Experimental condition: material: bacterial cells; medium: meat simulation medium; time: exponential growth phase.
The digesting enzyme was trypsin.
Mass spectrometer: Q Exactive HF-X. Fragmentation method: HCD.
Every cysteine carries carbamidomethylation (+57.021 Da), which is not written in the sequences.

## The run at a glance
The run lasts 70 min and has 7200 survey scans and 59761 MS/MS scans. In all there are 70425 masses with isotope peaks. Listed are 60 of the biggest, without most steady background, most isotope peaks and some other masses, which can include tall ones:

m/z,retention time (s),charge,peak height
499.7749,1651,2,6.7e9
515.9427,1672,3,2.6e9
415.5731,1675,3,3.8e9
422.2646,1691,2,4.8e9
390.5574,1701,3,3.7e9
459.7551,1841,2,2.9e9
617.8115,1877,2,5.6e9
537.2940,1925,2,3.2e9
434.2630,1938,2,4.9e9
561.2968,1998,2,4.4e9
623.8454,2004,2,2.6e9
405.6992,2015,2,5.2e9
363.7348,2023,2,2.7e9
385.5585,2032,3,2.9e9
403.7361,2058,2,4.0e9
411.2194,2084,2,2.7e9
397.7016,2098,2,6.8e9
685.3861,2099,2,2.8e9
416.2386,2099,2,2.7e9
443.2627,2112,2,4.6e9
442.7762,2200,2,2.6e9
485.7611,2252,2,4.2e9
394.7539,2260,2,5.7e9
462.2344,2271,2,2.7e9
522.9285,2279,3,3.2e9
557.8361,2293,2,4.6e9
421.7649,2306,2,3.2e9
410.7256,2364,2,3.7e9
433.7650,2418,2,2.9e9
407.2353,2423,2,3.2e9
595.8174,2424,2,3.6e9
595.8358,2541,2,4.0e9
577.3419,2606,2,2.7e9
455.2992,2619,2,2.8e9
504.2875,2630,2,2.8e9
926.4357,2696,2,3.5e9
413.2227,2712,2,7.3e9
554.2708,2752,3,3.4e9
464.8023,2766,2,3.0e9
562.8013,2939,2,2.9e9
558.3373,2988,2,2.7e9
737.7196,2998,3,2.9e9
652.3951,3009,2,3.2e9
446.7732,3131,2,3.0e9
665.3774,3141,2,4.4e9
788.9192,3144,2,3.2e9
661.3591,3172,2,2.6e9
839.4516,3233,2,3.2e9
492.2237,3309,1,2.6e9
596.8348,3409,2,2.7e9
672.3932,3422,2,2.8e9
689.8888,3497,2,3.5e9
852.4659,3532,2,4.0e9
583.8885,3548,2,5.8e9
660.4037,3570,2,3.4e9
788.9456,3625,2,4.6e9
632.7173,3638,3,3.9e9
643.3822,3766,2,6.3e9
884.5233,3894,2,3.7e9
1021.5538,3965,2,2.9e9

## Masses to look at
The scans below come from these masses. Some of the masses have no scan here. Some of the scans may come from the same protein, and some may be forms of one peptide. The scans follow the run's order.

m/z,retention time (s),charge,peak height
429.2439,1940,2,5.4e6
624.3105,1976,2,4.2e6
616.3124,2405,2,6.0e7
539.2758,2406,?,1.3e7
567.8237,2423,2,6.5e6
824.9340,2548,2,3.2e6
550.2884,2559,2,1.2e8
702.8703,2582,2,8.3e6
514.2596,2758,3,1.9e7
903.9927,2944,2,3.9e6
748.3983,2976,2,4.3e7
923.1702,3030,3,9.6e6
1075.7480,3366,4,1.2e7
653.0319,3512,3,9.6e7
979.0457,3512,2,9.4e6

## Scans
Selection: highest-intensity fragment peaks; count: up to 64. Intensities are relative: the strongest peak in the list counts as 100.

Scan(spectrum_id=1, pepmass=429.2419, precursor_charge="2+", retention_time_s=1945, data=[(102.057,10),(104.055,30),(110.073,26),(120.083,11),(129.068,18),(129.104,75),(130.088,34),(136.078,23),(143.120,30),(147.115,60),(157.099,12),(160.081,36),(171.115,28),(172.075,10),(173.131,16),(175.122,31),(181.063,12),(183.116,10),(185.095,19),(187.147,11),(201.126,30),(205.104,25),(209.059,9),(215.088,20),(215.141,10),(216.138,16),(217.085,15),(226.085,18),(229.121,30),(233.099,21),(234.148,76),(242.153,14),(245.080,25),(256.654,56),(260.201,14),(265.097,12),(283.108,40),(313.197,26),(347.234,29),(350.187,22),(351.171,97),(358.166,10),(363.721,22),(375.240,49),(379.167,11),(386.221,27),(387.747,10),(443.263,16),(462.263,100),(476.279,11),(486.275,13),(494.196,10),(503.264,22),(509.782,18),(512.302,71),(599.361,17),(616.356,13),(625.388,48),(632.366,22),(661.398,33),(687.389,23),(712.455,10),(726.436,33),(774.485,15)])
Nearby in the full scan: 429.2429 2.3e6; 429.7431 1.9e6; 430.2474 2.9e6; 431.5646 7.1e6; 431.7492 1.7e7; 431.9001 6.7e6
ID: MTLHSLR
Match probability: 0.98
Protein: ABC transporter ATP-binding protein (CNY62_00420, A0A1D2KUJ4)
Matched peaks:
m/z 512.302: y4+
m/z 256.654: y4++
m/z 375.240: y3+
m/z 625.388: y5+
m/z 726.436: y6+
m/z 175.122: y1+
m/z 104.055: imm. M
m/z 110.073: imm. H
m/z 313.197: y5++
m/z 205.104: a2+
m/z 363.721: y6++
m/z 233.099: b2+
m/z 215.088: b2-H2O+

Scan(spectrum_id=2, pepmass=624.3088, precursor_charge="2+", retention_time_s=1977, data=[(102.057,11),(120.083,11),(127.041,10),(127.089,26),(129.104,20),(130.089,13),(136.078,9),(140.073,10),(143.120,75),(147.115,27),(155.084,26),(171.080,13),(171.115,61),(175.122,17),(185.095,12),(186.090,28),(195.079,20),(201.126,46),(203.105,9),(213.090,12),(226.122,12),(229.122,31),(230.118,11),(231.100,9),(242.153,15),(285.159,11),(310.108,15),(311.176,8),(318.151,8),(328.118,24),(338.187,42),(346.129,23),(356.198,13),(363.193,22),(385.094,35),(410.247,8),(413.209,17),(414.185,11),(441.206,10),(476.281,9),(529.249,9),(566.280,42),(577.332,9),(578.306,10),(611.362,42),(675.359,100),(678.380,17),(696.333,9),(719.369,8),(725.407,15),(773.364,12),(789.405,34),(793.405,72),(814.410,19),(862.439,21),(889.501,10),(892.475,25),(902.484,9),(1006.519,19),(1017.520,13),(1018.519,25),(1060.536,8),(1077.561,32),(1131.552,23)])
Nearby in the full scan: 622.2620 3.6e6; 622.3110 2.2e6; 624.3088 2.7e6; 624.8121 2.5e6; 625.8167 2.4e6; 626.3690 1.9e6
ID: ETDLNPNM[Oxidation]GIK
Match probability: 0.99
Protein: DUF2653 domain-containing protein (BTBSAS_40068, A0A2X0QK04)
Matched peaks:
m/z 675.359: y6+
m/z 611.362: y6-CH4SO+
m/z 338.187: y6++
m/z 789.405: y7+
m/z 147.115: y1+
m/z 328.118: b3-H2O+
m/z 346.129: b3+
m/z 129.104: y1-H2O+
m/z 725.407: y7-CH4SO+
m/z 1017.520: y9+
m/z 130.089: y1-NH3+
m/z 213.090: b2-H2O+
m/z 102.057: a1+
m/z 578.306: y5+
m/z 441.206: b4-H2O+
m/z 203.105: a2+
m/z 529.249: internal PNM[Oxidation]GI
m/z 902.484: y8+
m/z 231.100: b2+
m/z 318.151: internal M[Oxidation]GI
Probably mixed in: AVANVNTTISEK/2 at m/z 623.85, with b2+ 171.115, b3+ 242.153, b4+ 356.198, y3+ 363.193, y4+ 476.281, y5+ 577.332, y6+ 678.380

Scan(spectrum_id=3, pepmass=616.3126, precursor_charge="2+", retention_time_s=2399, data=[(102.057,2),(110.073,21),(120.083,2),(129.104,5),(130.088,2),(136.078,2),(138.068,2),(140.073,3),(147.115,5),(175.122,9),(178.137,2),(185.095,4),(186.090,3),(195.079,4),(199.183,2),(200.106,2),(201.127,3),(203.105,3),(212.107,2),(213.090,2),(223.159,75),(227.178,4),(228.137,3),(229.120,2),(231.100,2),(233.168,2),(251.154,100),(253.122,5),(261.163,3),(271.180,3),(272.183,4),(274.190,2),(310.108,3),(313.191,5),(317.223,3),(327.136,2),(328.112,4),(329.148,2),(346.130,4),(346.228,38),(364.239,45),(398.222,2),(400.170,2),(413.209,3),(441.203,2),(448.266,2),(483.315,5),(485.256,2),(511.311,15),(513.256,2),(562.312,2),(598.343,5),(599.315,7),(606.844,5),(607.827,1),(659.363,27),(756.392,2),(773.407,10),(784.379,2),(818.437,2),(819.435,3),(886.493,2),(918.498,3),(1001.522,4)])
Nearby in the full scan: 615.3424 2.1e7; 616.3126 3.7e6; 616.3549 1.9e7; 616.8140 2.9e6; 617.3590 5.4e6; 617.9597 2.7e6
Compared with scan 2, this peptide measures about 15.99 Da lighter. Recurring here: that scan's b2+, b3+ and y1+. Moved by the same mass: that scan's y5+ to 562.312, y6+ to 659.363, y7+ to 773.407, y8+ to 886.493, y9+ to 1001.522.
ID: ETDLNPNMGIK
Match probability: 0.99
Protein: DUF2653 domain-containing protein (BTBSAS_40068, A0A2X0QK04)
Matched peaks:
m/z 659.363: y6+
m/z 773.407: y7+
m/z 147.115: y1+
m/z 129.104: y1-H2O+
m/z 1001.522: y9+
m/z 346.130: b3+
m/z 203.105: a2+
m/z 317.223: y3+
m/z 213.090: b2-H2O+
m/z 886.493: y8+
m/z 448.266: y4+
m/z 130.088: y1-NH3+
m/z 102.057: a1+
m/z 231.100: b2+
m/z 562.312: y5+
m/z 441.203: b4-H2O+

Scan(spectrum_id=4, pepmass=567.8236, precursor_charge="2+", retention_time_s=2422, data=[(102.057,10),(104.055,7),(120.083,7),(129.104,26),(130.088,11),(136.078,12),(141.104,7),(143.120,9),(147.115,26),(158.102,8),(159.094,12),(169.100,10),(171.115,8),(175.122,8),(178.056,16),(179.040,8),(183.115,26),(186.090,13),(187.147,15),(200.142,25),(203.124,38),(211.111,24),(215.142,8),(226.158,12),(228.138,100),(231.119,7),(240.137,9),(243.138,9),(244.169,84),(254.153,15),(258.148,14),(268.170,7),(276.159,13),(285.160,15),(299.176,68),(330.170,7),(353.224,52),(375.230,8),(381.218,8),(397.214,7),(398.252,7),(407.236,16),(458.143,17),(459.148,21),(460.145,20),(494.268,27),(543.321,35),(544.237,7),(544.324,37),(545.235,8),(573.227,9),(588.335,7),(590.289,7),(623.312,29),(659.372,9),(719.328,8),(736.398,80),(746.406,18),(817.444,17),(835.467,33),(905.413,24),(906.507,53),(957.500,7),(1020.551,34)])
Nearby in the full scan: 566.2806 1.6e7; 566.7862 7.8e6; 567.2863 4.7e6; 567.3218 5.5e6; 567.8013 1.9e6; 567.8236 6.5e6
ID: INAVIESYPK picked at isotope +1
Match probability: 0.99
Protein: ABC transporter ATP-binding protein (CNY62_00420, A0A1D2KUJ4)
Matched peaks:
m/z 228.138: b2+
m/z 244.169: y2+
m/z 736.398: y6+
m/z 299.176: b3+
m/z 906.507: y8+
m/z 1020.551: y9+
m/z 835.467: y7+
m/z 623.312: y5+
m/z 494.268: y4+
m/z 147.115: y1+
m/z 129.104: y1-H2O+
m/z 200.142: a2+
m/z 211.111: b2-NH3+
m/z 407.236: y3+
m/z 285.160: internal NAV
m/z 186.090: internal NA
m/z 136.078: imm. Y
m/z 226.158: y2-H2O+
m/z 130.088: y1-NH3+
m/z 102.057: imm. E
m/z 143.120: internal AV-CO
m/z 243.138: internal IE
m/z 171.115: internal AV
m/z 215.142: internal IE-CO
m/z 381.218: b4-NH3+
m/z 330.170: internal IES

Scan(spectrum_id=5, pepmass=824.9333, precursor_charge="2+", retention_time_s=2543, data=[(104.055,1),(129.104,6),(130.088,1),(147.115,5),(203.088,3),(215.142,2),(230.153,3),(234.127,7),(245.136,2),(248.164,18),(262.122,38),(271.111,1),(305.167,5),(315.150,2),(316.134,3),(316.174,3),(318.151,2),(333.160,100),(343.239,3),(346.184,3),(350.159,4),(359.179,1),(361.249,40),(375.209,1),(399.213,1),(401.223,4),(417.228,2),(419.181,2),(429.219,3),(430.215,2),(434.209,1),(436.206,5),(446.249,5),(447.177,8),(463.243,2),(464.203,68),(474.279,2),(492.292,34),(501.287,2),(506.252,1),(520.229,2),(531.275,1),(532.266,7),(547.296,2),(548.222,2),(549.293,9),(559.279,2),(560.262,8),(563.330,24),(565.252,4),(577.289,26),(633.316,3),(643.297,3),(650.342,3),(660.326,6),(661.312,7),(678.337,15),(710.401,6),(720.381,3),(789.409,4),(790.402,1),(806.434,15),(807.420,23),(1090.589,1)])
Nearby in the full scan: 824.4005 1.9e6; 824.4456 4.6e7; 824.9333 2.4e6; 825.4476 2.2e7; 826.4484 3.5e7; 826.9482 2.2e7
ID: SKDDINSSVIDTLNK
Match probability: 0.60
Protein: N-acetylmuramoyl-L-alanine amidase (CNY62_01995, A0A291KEC5), if the peptide is right
Matched peaks:
m/z 147.115: y1+
m/z 559.279: b5+
m/z 130.088: y1-NH3+
m/z 531.275: a5+
m/z 1090.589: y10+

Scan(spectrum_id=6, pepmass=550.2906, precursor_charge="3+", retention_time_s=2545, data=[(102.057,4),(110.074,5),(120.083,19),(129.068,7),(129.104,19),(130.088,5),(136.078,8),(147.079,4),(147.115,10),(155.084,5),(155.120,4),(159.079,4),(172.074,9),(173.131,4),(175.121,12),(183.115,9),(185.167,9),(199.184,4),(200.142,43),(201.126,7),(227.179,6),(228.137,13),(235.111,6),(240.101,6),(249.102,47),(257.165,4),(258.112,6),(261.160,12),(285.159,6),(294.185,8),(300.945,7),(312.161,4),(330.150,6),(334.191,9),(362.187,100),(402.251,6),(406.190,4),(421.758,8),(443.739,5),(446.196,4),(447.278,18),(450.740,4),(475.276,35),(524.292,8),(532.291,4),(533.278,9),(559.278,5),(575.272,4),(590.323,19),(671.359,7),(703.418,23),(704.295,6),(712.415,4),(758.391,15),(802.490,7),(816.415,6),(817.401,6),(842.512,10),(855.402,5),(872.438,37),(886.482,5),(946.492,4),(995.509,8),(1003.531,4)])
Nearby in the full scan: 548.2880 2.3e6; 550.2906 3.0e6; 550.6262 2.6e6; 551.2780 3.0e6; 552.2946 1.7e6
ID: SKDDINSSVIDTLNK
Match probability: 0.90
Protein: N-acetylmuramoyl-L-alanine amidase (CNY62_01995, A0A291KEC5)
Matched peaks:
m/z 129.104: y1-H2O+
m/z 590.323: y5+
m/z 261.160: y2+
m/z 147.115: y1+
m/z 559.278: b5+
m/z 130.088: y1-NH3+
m/z 446.196: b4+
Probably mixed in: NLNSFSYVR/2 at m/z 550.29, with y1+ 175.121, b2+ 228.137, y4+ 524.292, y5+ 671.359, y6+ 758.391, y7+ 872.438

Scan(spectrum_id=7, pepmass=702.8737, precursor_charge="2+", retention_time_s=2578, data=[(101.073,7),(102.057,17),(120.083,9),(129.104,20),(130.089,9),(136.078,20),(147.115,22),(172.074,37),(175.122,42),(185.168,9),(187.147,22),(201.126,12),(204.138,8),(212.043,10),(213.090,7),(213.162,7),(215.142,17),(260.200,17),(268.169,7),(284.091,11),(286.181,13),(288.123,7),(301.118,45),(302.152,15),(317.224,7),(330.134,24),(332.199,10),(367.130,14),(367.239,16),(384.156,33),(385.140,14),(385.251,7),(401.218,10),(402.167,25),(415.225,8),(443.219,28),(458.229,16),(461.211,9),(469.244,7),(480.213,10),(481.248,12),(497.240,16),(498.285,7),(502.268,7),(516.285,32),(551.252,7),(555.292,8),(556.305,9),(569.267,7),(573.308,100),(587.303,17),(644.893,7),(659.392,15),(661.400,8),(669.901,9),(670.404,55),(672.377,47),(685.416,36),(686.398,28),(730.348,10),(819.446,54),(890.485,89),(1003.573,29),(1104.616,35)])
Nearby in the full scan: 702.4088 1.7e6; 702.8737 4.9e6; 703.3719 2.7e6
ID: NGETIAFVGPSGAGK
Match probability: 0.99
Protein: ABC transporter ATP-binding protein (CNY62_00420, A0A1D2KUJ4)
Matched peaks:
m/z 573.308: y7+
m/z 890.485: y10+
m/z 819.446: y9+
m/z 672.377: y8+
m/z 301.118: b3+
m/z 172.074: b2+
m/z 1104.616: y12+
m/z 384.156: b4-H2O+
m/z 516.285: y6+
m/z 1003.573: y11+
m/z 402.167: b4+
m/z 187.147: internal TI-CO
m/z 147.115: y1+
m/z 129.104: y1-H2O+
m/z 215.142: internal TI
m/z 102.057: imm. E
m/z 497.240: b5-H2O+
m/z 385.140: b4-NH3+
m/z 286.181: internal TIA
m/z 284.091: b3-NH3+
m/z 401.218: y5-H2O+
m/z 332.199: y4+
m/z 130.089: y1-NH3+
m/z 120.083: imm. F
m/z 204.138: y2+
m/z 415.225: internal ETIA
m/z 555.292: y7-H2O+
m/z 268.169: internal TIA-H2O
m/z 569.267: b6-NH3+
m/z 288.123: internal GET

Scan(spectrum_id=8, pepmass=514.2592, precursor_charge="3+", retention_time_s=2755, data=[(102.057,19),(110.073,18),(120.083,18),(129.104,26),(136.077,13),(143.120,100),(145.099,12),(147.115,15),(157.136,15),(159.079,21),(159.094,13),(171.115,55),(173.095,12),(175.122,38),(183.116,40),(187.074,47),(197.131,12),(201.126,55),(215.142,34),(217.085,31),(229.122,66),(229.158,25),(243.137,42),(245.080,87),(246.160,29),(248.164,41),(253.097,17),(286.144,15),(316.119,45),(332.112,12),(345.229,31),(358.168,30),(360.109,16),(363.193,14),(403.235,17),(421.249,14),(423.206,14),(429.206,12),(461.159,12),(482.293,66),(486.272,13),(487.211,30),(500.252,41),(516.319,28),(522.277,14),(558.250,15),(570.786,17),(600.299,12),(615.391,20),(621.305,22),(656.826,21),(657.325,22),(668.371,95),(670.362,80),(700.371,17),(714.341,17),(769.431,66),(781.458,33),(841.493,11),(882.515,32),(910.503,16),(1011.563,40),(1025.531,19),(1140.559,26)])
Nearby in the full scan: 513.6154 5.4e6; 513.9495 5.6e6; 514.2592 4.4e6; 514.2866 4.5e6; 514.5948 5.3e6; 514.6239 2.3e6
ID: LDATDDEIWHVAR
Match probability: 0.99
Protein: ABC transporter ATP-binding protein (CNY62_00420, A0A1D2KUJ4)
Matched peaks:
m/z 668.371: y5+
m/z 229.122: b2+
m/z 482.293: y4+
m/z 201.126: a2+
m/z 175.122: y1+
m/z 781.458: y6+
m/z 345.229: y3+
m/z 358.168: internal DEI
m/z 246.160: y2+
m/z 1140.559: y9+
m/z 657.325: y11++ isotope
m/z 621.305: y10++
m/z 656.826: y11++
m/z 1025.531: y8+
m/z 102.057: imm. E
m/z 110.073: imm. H
m/z 714.341: y12++
m/z 570.786: y9++
m/z 360.109: internal DDE
m/z 910.503: y7+
m/z 159.094: imm. W
m/z 332.112: internal TDD
m/z 461.159: internal TDDE
Probably mixed in: VADEIEIVGIHDTK/3 at m/z 513.61, with y1+ 147.115, b2+ 171.115, y2+ 248.164, b3+ 286.144, y3+ 363.193, y4+ 500.252, y6+ 670.362, y7+ 769.431, y8+ 882.515, y9+ 1011.563

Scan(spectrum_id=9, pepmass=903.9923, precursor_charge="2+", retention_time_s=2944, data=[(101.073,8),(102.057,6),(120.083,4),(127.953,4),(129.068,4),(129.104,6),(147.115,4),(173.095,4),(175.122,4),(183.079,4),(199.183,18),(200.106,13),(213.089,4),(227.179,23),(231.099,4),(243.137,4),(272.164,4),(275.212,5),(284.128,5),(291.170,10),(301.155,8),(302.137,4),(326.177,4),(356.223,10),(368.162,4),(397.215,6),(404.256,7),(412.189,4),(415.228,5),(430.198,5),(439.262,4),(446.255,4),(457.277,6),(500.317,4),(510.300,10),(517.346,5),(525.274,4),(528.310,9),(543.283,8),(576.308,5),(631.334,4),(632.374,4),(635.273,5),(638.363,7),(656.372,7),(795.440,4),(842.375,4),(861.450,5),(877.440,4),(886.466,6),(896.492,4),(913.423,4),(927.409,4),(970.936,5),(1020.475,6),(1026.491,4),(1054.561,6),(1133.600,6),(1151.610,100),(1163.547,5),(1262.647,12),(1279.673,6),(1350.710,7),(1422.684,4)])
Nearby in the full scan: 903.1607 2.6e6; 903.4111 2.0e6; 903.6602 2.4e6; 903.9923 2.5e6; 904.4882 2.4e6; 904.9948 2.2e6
ID: LLETAQPGTTYDIIGSK
Match probability: 0.99
Protein: N-acetylmuramoyl-L-alanine amidase (CNY62_01995, A0A291KEC5)
Matched peaks:
m/z 1151.610: y11+
m/z 227.179: b2+
m/z 199.183: a2+
m/z 200.106: internal AQ
m/z 1262.647: y12-NH3+
m/z 510.300: b5-H2O+
m/z 356.223: b3+
m/z 291.170: y3+
m/z 528.310: b5+
m/z 301.155: internal TAQ
m/z 101.073: imm. Q
m/z 656.372: b6+
m/z 1350.710: y13+
m/z 404.256: y4+
m/z 638.363: b6-H2O+
m/z 129.104: y1-H2O+
m/z 1054.561: y10+
m/z 1279.673: y12+
m/z 102.057: imm. E
m/z 457.277: b4+
m/z 1133.600: y11-H2O+
m/z 430.198: internal ETAQ
m/z 415.228: internal LETA
m/z 284.128: internal ETA-H2O
m/z 635.273: internal PGTTYD
m/z 517.346: y5+
m/z 576.308: y11++
m/z 243.137: internal LE
m/z 147.115: y1+
m/z 632.374: y6+
m/z 500.317: y5-NH3+
m/z 173.095: internal TA
m/z 231.099: internal ET
m/z 896.492: y8+
m/z 795.440: y7+
m/z 439.262: b4-H2O+
m/z 302.137: internal ETA
m/z 631.334: y12-H2O++
m/z 213.089: internal ET-H2O

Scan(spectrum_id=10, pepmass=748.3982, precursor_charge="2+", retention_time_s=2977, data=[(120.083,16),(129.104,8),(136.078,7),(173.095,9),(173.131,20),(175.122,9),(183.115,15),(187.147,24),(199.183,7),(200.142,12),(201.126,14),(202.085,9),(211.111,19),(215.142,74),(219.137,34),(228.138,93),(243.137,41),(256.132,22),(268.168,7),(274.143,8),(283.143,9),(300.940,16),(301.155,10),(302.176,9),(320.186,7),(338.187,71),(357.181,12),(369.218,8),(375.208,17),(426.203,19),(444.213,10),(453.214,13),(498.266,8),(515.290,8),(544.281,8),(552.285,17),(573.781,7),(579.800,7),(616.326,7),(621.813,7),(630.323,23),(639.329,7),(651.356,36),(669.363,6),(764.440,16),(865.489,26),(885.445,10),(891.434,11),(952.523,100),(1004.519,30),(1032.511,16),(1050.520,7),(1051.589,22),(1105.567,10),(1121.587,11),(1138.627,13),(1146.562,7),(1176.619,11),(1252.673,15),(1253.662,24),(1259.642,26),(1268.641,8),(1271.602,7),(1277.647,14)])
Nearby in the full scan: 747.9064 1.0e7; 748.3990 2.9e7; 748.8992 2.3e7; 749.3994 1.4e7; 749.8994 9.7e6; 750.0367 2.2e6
ID: LNFSEDKGITATLS
Match probability: 0.99
Protein: DUF2653 domain-containing protein (BTBSAS_40068, A0A2X0QK04)
Matched peaks:
m/z 228.138: b2+
m/z 219.137: y2+
m/z 1004.519: b9+
m/z 1259.642: b12-H2O+
m/z 630.323: b12-H2O++
m/z 256.132: internal TAT-H2O
m/z 211.111: b2-NH3+
m/z 552.285: y11-H2O++
m/z 375.208: b3+
m/z 120.083: imm. F
m/z 1277.647: b12+
m/z 201.126: y2-H2O+
m/z 200.142: a2+
m/z 891.434: b8+
m/z 1121.587: y11+
m/z 301.155: internal DKG
m/z 1105.567: b10+
m/z 302.176: y3-H2O+
m/z 544.281: b10-H2O++
m/z 274.143: internal TAT
m/z 579.800: b11-H2O++
m/z 639.329: b12++
m/z 320.186: y3+

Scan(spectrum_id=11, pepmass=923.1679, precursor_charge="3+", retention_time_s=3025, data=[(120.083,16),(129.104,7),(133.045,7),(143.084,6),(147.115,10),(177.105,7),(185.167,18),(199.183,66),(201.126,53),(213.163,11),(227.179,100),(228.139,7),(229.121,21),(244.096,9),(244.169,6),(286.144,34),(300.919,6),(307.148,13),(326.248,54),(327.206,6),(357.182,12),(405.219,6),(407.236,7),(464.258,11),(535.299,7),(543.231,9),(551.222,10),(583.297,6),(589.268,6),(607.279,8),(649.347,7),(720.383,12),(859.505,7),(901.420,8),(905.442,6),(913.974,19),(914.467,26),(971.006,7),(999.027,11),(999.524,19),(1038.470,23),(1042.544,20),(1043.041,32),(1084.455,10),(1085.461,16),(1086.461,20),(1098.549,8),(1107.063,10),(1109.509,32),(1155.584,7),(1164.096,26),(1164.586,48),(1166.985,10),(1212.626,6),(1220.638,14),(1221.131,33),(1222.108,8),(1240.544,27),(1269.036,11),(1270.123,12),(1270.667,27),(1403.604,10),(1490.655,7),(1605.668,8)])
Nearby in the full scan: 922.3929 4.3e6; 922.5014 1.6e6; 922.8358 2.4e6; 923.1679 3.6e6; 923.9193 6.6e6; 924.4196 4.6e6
ID: IIVINESGIAEQGTHEQLIANAGPYK picked at isotope +2
Match probability: 0.50
Other contenders: IIVIN[Deamidated]ESGIAEQGTHEQLIANAGPYK picked at isotope +1 - 0.35
Either deamidation, or the instrument picked a heavier isotope.
Protein: ABC transporter ATP-binding protein (CNY62_00420, A0A1D2KUJ4)
Matched peaks (first sequence):
m/z 227.179: b2+
m/z 199.183: a2+
m/z 326.248: b3+
m/z 1221.131: y23++ isotope
m/z 1043.041: y20++ isotope
m/z 1164.096: y22++
m/z 1042.544: y20++
m/z 999.524: y19++ isotope
m/z 913.974: y17++
m/z 1220.638: y23++
m/z 357.182: internal INE
m/z 720.383: y7+
m/z 464.258: y4+
m/z 999.027: y19++
m/z 1107.063: y21++
m/z 147.115: y1+
m/z 1098.549: y21-NH3++
m/z 407.236: y3+
m/z 649.347: y6+
m/z 535.299: y5+
m/z 129.104: y1-H2O+
m/z 1155.584: y22-NH3++
m/z 327.206: internal VIN

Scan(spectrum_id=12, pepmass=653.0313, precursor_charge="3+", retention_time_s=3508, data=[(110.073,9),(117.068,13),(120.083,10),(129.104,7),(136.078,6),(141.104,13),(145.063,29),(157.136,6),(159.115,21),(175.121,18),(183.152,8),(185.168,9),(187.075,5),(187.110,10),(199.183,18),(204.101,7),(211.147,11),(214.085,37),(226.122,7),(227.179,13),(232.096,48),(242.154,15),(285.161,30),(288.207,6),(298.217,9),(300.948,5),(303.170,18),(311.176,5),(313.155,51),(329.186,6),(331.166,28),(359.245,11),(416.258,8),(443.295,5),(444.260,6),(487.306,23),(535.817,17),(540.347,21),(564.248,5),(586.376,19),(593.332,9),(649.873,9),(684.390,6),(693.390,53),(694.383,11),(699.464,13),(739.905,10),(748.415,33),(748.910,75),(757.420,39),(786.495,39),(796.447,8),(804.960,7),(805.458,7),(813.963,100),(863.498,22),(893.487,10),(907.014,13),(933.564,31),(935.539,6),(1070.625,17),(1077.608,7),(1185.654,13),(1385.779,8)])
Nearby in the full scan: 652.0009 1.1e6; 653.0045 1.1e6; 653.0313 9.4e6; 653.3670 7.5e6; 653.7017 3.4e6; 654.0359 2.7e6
ID: SGSVIQSLDHFSLVQAIR
Match probability: 0.99
Protein: DUF2653 domain-containing protein (BTBSAS_40068, A0A2X0QK04)
Matched peaks:
m/z 813.963: y14++
m/z 748.910: y13-NH3++
m/z 693.390: y12++
m/z 313.155: b4-H2O+
m/z 232.096: b3+
m/z 757.420: y13++
m/z 786.495: y7+
m/z 214.085: b3-H2O+
m/z 748.415: y13-H2O++
m/z 933.564: y8+
m/z 145.063: b2+
m/z 331.166: b4+
m/z 487.306: y4+
m/z 863.498: y15++
m/z 159.115: internal SV-CO
m/z 586.376: y5+
m/z 303.170: a4+
m/z 175.121: y1+
m/z 535.817: y9++
m/z 1070.625: y9+
m/z 242.154: internal IQ
m/z 699.464: y6+
m/z 907.014: y16++
m/z 1185.654: y10+
m/z 117.068: a2+
m/z 359.245: y3+
m/z 120.083: imm. F
m/z 187.110: internal SV
m/z 593.332: y10++
m/z 110.073: imm. H
m/z 649.873: y11++
m/z 1385.779: y12+
m/z 805.458: y14-H2O++ isotope
m/z 204.101: a3+
m/z 804.960: y14-H2O++
m/z 288.207: y2+
m/z 329.186: internal IQS
m/z 684.390: y12-H2O++
m/z 311.176: internal IQS-H2O

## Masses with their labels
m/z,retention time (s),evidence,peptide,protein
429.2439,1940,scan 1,MTLHSLR,ABC transporter ATP-binding protein (A0A1D2KUJ4)
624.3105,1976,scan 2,ETDLNPNM[Oxidation]GIK,DUF2653 domain-containing protein (A0A2X0QK04)
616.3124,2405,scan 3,ETDLNPNMGIK,DUF2653 domain-containing protein (A0A2X0QK04)
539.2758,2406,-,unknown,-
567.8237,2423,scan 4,INAVIESYPK picked at isotope +1,ABC transporter ATP-binding protein (A0A1D2KUJ4)
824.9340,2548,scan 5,SKDDINSSVIDTLNK (uncertain),"N-acetylmuramoyl-L-alanine amidase (A0A291KEC5), if the peptide is right"
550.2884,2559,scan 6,SKDDINSSVIDTLNK,N-acetylmuramoyl-L-alanine amidase (A0A291KEC5)
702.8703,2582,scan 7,NGETIAFVGPSGAGK,ABC transporter ATP-binding protein (A0A1D2KUJ4)
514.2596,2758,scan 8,LDATDDEIWHVAR,ABC transporter ATP-binding protein (A0A1D2KUJ4)
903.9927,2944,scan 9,LLETAQPGTTYDIIGSK,N-acetylmuramoyl-L-alanine amidase (A0A291KEC5)
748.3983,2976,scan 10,LNFSEDKGITATLS,DUF2653 domain-containing protein (A0A2X0QK04)
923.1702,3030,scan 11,IIVINESGIAEQGTHEQLIANAGPYK picked at isotope +2 (uncertain),ABC transporter ATP-binding protein (A0A1D2KUJ4)
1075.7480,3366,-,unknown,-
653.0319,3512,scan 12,SGSVIQSLDHFSLVQAIR,DUF2653 domain-containing protein (A0A2X0QK04)
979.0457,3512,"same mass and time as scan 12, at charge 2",SGSVIQSLDHFSLVQAIR,DUF2653 domain-containing protein (A0A2X0QK04)

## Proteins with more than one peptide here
- Scans 1, 4, 7, 8 and 11: 5 peptides of ABC transporter ATP-binding protein (CNY62_00420, A0A1D2KUJ4). These scans cover residues 290-299, 358-372, 400-406, 432-444 and 537-562 of its 571 residues.
- Scans 2, 3, 10 and 12: 3 peptides of DUF2653 domain-containing protein (BTBSAS_40068, A0A2X0QK04). These scans cover residues 237-254 and 260-284 of its 284 residues.
- Scans 6 and 9: 2 peptides of N-acetylmuramoyl-L-alanine amidase (CNY62_01995, A0A291KEC5). These scans cover residues 119-133 and 198-214 of its 429 residues. Scan 5 may belong here too.